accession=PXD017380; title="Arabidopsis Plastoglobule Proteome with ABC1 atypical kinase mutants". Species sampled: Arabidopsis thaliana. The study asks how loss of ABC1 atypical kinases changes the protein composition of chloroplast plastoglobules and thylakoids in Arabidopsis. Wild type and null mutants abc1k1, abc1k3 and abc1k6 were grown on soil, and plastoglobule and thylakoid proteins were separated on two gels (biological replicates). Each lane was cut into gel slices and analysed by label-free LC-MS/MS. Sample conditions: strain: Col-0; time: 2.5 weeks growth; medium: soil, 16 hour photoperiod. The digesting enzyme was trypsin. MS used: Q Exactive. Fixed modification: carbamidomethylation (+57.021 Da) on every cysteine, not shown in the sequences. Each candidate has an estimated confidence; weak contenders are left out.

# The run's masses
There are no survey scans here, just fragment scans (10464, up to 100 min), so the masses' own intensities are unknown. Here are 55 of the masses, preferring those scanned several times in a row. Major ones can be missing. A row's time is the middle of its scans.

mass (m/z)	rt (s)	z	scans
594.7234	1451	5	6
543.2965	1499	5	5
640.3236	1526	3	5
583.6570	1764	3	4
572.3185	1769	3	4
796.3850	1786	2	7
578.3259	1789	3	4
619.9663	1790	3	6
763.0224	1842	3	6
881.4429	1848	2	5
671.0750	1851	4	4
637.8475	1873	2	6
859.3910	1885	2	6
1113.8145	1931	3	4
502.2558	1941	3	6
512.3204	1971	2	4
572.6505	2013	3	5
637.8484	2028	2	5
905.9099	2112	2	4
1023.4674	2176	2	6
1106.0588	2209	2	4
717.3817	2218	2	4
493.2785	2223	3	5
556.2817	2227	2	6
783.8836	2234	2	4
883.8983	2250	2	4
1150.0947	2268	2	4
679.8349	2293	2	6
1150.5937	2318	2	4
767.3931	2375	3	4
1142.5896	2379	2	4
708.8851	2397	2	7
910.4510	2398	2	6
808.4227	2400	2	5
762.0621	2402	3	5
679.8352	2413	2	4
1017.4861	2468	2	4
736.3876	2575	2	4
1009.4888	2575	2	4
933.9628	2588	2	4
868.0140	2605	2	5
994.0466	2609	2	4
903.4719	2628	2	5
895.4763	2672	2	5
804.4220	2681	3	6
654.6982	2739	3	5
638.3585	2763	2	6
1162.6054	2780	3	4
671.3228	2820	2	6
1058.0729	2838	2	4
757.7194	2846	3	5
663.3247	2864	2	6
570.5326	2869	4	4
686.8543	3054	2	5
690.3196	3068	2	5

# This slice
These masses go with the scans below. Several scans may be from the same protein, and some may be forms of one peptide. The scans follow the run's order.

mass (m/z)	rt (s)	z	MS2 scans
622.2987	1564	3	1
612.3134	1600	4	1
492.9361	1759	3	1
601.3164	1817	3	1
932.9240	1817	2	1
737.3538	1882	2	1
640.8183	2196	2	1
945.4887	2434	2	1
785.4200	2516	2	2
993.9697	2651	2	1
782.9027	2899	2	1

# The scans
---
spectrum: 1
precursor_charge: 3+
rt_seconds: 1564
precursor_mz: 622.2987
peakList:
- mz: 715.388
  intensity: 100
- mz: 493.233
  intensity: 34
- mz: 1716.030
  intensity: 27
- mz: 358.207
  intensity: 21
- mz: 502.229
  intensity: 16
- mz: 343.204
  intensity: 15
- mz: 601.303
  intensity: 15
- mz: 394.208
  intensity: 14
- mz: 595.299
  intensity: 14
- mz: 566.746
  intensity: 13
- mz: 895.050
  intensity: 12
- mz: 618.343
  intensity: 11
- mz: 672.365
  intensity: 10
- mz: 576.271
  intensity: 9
Ranking:
- HVGHQIDESM(ox)PQFPAR: 90%
From: Pentatricopeptide repeat-containing protein MRL1, chloroplastic (MRL1, Q0WLC6)
Fragment ions: [(343.204, "y(3)+ +PAR"), (618.343, "y(5)+ +QF"), (715.388, "y(6)+ +P"), (672.365, "b(6)+"), (502.229, "b(9)++ +DES"), (601.303, "y(5)-NH3+"), (493.233, "b(9)-H2O++"), (566.746, "b(10)-H2O++")]

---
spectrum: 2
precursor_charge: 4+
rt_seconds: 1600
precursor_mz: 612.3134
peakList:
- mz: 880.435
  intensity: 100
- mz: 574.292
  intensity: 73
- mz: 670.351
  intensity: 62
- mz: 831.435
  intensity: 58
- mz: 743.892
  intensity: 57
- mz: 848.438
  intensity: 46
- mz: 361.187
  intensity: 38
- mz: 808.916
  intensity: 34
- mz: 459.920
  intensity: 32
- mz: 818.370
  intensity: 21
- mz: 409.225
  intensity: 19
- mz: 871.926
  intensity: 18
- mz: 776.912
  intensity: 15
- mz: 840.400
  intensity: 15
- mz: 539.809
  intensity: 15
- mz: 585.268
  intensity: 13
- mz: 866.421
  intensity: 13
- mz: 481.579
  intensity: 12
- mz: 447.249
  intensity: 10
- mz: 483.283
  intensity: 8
Ranking:
- KRPISRPENM(ox)NFESGINVADR: 90%
From: Histone-lysine N-methyltransferase, H3 lysine-9 specific SUVH1 (SUVH1, Q9FF80)
Fragment ions: [(361.187, "y(3)+ +ADR"), (574.292, "y(5)+ +NV"), (831.435, "y(8)+ +SGI"), (539.809, "b(9)++"), (409.225, "b(10)+++ +M(ox)"), (670.351, "b(11)++ +N"), (743.892, "b(12)++ +F"), (880.435, "b(15)++ +ESG"), (871.926, "b(15)-NH3++")]

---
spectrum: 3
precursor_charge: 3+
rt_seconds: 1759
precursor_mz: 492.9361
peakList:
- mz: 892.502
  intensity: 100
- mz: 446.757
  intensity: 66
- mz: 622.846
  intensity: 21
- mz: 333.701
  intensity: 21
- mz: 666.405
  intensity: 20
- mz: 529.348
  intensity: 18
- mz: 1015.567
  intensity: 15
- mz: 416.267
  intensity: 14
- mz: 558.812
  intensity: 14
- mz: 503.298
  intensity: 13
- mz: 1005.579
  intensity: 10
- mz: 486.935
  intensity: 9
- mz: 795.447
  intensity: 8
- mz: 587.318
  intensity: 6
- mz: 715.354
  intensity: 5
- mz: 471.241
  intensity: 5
Ranking:
- NTQQIPEHLLQR: 99%
From: GTPase Der (AXX17_At3g12040, A0A178VLJ5)
Fragment ions: [(416.267, "y(3)+ +LQR"), (529.348, "y(4)+ +L"), (666.405, "y(5)+ +H"), (333.701, "y(5)++"), (795.447, "y(6)+ +E"), (892.502, "y(7)+ +P"), (446.757, "y(7)++"), (1005.579, "y(8)+ +I"), (503.298, "y(8)++"), (558.812, "y(9)-NH3++"), (622.846, "y(10)-NH3++"), (486.935, "p-H2O+++")]

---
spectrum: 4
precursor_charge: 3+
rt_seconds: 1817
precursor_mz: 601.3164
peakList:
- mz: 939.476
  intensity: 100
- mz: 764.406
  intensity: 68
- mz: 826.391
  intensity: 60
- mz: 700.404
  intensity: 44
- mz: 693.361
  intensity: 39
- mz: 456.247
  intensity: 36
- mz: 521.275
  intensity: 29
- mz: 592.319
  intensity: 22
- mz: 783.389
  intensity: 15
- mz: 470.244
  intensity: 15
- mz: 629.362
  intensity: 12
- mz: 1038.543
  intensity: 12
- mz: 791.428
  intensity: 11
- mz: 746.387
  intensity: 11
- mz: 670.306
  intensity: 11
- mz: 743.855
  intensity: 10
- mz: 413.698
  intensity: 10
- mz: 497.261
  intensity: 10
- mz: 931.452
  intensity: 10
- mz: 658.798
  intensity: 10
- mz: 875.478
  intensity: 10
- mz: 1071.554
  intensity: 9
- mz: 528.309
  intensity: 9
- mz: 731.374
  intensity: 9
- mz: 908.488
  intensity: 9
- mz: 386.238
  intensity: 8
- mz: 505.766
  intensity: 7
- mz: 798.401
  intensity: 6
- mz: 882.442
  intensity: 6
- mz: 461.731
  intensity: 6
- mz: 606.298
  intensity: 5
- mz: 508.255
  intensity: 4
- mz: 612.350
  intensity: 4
Ranking:
- GVM(ox)ITHGNLVATAAGVM(ox)K: 90%
From: Long chain acyl-CoA synthetase 8 (LACS8, Q9SJD4)
Fragment ions: [(521.275, "y(5)+"), (592.319, "y(6)+ +A"), (693.361, "y(7)+ +T"), (764.406, "y(8)+ +A"), (826.391, "b(8)+"), (413.698, "b(8)++"), (939.476, "b(9)+ +L"), (470.244, "b(9)++"), (1038.543, "b(10)+ +V"), (386.238, "y(4)-CH4SO+"), (629.362, "y(7)-CH4SO+"), (700.404, "y(8)-CH4SO+"), (746.387, "y(8)-H2O+"), (875.478, "b(9)-CH4SO+"), (461.731, "b(9)-NH3++"), (798.401, "a(8)+")]

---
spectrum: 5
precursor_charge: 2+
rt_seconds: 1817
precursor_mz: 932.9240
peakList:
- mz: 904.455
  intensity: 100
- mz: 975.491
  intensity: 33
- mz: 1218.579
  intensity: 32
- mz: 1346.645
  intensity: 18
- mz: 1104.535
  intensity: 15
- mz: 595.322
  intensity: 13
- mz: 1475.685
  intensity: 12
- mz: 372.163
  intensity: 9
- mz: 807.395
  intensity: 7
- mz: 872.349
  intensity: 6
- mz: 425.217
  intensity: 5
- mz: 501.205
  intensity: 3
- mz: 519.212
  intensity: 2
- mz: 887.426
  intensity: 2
Ranking:
- EM(ox)LEQNEAPPDAVSYR: 99%
From: Pentatricopeptide repeat-containing protein At3g53700, chloroplastic (MEE40, Q9LFF1)
Fragment ions: [(425.217, "y(3)+ +SYR"), (595.322, "y(5)+ +AV"), (807.395, "y(7)+ +PD"), (904.455, "y(8)+ +P"), (975.491, "y(9)+ +A"), (1104.535, "y(10)+ +E"), (1218.579, "y(11)+ +N"), (1346.645, "y(12)+ +Q"), (1475.685, "y(13)+ +E"), (519.212, "b(4)+"), (887.426, "y(8)-NH3+"), (372.163, "b(3)-H2O+"), (501.205, "b(4)-H2O+"), (872.349, "b(7)-H2O+")]

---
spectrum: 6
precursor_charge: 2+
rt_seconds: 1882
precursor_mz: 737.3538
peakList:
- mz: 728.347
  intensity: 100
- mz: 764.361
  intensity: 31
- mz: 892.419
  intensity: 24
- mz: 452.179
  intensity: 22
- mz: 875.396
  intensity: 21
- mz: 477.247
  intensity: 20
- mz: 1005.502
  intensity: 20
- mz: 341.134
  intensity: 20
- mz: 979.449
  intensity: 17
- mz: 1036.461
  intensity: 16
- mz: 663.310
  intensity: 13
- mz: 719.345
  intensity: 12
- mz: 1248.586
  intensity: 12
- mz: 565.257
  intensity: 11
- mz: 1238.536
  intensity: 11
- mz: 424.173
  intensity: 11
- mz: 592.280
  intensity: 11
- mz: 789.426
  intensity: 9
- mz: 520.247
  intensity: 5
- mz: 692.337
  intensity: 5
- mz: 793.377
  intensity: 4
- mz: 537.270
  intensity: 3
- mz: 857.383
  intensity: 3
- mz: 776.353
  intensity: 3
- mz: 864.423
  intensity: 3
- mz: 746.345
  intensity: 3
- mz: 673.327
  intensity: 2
Ranking:
- QPDQLQTADGW(ox)AK: 70%
From: Photosystem I reaction center subunit XI, chloroplastic (PSAL, Q9SUI4), if the peptide is right
Fragment ions: [(477.247, "y(4)+"), (592.280, "y(5)+ +D"), (663.310, "y(6)+ +A"), (764.361, "y(7)+ +T"), (892.419, "y(8)+ +Q"), (1005.502, "y(9)+ +L"), (1248.586, "y(11)+ +DQ"), (673.327, "y(12)++ +P"), (746.345, "y(7)-H2O+"), (875.396, "y(8)-NH3+"), (452.179, "b(4)-NH3+"), (565.257, "b(5)-NH3+"), (692.337, "b(6)-H2O+"), (793.377, "b(7)-H2O+"), (864.423, "b(8)-H2O+"), (979.449, "b(9)-H2O+"), (1036.461, "b(10)-H2O+"), (1238.536, "b(11)-H2O+"), (728.347, "p-H2O++")]

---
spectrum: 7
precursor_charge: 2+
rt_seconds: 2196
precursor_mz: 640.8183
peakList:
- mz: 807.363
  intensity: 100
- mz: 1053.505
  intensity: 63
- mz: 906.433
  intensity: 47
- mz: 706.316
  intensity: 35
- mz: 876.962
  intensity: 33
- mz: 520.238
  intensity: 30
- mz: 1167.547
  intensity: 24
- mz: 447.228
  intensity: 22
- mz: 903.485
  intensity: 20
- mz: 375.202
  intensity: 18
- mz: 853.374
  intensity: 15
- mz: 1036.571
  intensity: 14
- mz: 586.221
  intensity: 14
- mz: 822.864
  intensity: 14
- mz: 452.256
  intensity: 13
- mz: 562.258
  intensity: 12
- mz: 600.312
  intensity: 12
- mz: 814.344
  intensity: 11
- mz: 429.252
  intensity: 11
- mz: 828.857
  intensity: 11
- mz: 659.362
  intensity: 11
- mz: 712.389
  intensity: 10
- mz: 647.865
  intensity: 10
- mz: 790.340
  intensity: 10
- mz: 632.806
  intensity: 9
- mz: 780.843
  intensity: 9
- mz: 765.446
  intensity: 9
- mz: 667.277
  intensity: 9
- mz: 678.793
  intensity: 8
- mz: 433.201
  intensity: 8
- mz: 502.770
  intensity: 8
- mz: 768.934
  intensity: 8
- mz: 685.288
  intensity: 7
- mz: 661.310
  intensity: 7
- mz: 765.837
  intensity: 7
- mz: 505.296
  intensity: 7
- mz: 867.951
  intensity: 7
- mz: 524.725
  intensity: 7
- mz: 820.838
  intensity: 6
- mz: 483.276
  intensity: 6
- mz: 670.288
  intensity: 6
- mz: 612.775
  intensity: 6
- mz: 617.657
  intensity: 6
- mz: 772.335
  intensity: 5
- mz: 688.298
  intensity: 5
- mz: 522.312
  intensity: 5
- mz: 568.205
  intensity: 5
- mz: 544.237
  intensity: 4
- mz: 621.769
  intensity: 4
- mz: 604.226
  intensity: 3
Ranking:
- INFVTWSNDGK: 99%
From: Probable glutamyl endopeptidase, chloroplastic (GEP, Q8VZF3)
Fragment ions: [(433.201, "y(4)+"), (520.238, "y(5)+ +S"), (706.316, "y(6)+ +W"), (807.363, "y(7)+ +T"), (906.433, "y(8)+ +V"), (1053.505, "y(9)+ +F"), (1167.547, "y(10)+ +N"), (375.202, "b(3)+ +INF"), (688.298, "y(6)-H2O+"), (790.340, "y(7)-NH3+")]

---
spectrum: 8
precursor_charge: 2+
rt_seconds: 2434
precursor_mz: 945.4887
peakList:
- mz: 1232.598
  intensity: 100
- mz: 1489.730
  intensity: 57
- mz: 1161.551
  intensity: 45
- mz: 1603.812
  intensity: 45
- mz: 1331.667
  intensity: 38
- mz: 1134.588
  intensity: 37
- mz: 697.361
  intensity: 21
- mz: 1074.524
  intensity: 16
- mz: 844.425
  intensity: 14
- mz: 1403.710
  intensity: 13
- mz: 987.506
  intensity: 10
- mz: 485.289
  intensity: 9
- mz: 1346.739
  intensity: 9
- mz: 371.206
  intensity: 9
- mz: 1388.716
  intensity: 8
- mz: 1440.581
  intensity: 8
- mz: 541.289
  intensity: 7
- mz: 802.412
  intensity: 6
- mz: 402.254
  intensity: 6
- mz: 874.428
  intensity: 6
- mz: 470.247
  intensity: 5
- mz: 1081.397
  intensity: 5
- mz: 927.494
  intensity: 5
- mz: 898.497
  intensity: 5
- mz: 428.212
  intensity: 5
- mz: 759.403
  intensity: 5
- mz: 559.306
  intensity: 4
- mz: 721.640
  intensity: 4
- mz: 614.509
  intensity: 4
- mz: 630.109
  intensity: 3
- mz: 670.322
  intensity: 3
Ranking:
- SSLISAVASETFPDNVPR: 90%
From: hypothetical protein (AT9943_LOCUS14366, A0A7G2EX51)
Fragment ions: [(485.289, "y(4)+"), (697.361, "y(6)+ +PD"), (844.425, "y(7)+ +F"), (1074.524, "y(9)+ +ET"), (1161.551, "y(10)+ +S"), (1232.598, "y(11)+ +A"), (1331.667, "y(12)+ +V"), (1489.730, "y(14)+ +SA"), (559.306, "b(6)+"), (541.289, "b(6)-H2O+"), (927.494, "b(10)-H2O+")]

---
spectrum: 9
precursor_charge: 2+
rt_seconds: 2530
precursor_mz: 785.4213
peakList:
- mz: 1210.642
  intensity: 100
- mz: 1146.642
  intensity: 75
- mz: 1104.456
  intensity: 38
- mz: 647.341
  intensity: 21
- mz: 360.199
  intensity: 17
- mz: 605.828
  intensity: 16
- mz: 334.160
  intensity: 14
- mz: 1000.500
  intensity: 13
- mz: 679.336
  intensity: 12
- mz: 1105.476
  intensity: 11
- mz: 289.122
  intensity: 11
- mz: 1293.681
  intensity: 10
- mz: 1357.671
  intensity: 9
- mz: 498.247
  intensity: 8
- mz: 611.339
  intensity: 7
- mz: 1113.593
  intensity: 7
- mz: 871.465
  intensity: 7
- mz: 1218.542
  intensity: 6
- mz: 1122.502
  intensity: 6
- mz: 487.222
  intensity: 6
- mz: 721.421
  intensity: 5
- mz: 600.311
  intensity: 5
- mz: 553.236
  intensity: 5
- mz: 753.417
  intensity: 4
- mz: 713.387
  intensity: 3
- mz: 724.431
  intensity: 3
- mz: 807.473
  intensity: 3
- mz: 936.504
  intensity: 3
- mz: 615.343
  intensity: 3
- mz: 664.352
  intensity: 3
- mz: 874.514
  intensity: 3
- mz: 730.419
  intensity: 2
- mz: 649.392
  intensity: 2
Ranking:
- VIM(ox)PLEM(ox)ILTSYK: 99%
From: H/ACA ribonucleoprotein complex subunit 4 (CBF5, Q9LD90)
Fragment ions: [(498.247, "y(4)+"), (611.339, "y(5)+ +L"), (724.431, "y(6)+ +I"), (871.465, "y(7)+ +M(ox)"), (1000.500, "y(8)+ +E"), (1113.593, "y(9)+ +L"), (1210.642, "y(10)+ +P"), (605.828, "y(10)++"), (1357.671, "y(11)+ +M(ox)"), (679.336, "y(11)++"), (360.199, "b(3)+ +VIM(ox)"), (936.504, "y(8)-CH4SO+"), (1146.642, "y(10)-CH4SO+"), (1293.681, "y(11)-CH4SO+"), (647.341, "y(11)-CH4SO++"), (753.417, "p-CH4SO++"), (487.222, "int(M(ox)PLE)"), (600.311, "int(PLEM(ox)I)")]

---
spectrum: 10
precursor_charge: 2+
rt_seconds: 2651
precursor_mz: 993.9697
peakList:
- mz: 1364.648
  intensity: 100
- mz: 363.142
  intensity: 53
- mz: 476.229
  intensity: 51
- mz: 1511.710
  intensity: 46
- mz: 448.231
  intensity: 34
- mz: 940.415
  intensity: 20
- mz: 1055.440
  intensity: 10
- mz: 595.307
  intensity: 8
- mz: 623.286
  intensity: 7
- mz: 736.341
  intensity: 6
Ranking:
- (pyro)-QHNIFPLVDGFGEYDPR: 90%
From: Pentatricopeptide repeat-containing protein MRL1, chloroplastic (MRL1, Q0WLC6)
Fragment ions: [(736.341, "y(6)+"), (940.415, "y(8)+ +GF"), (1055.440, "y(9)+ +D"), (1364.648, "y(12)+ +PLV"), (1511.710, "y(13)+ +F"), (363.142, "b(3)+ +(pyro)-QHN"), (476.229, "b(4)+ +I"), (623.286, "b(5)+ +F"), (448.231, "a(4)+")]

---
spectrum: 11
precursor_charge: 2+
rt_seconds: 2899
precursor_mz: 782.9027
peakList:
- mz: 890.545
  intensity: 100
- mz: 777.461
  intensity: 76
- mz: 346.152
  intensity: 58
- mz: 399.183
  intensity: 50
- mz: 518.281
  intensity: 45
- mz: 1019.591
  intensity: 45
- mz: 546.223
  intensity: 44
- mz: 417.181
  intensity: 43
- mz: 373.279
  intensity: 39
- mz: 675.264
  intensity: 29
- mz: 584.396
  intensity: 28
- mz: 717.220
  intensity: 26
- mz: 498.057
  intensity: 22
Ranking:
- (pyro)-QFSAEEISSMVLIK: 90%
From: Heat shock 70 kDa protein 4 (HSP70-4, Q9LHA8)
Fragment ions: [(373.279, "y(3)+ +LIK"), (777.461, "y(7)+"), (890.545, "y(8)+ +I"), (1019.591, "y(9)+ +E"), (417.181, "b(4)+"), (546.223, "b(5)+ +E"), (675.264, "b(6)+ +E")]

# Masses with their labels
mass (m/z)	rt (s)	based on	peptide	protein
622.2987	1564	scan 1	HVGHQIDESM(ox)PQFPAR	MRL1
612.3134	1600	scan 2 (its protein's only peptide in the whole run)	KRPISRPENM(ox)NFESGINVADR	SUVH1 (rests on one peptide)
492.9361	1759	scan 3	NTQQIPEHLLQR	GTPase Der (A0A178VLJ5)
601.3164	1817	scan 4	GVM(ox)ITHGNLVATAAGVM(ox)K	LACS8
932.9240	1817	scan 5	EM(ox)LEQNEAPPDAVSYR	MEE40
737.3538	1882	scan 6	QPDQLQTADGW(ox)AK (uncertain)	PSAL, if the peptide is right
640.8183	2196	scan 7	INFVTWSNDGK	GEP
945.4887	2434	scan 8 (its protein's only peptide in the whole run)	SSLISAVASETFPDNVPR	hypothetical protein (A0A7G2EX51) (rests on one peptide)
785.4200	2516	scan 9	VIM(ox)PLEM(ox)ILTSYK	CBF5
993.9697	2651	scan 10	(pyro)-QHNIFPLVDGFGEYDPR	MRL1
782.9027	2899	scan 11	(pyro)-QFSAEEISSMVLIK	HSP70-4

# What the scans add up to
- Scans 1 and 10: 2 peptides of Pentatricopeptide repeat-containing protein MRL1, chloroplastic (MRL1, Q0WLC6). These scans cover residues 374-389 and 912-928 of its 1089 residues.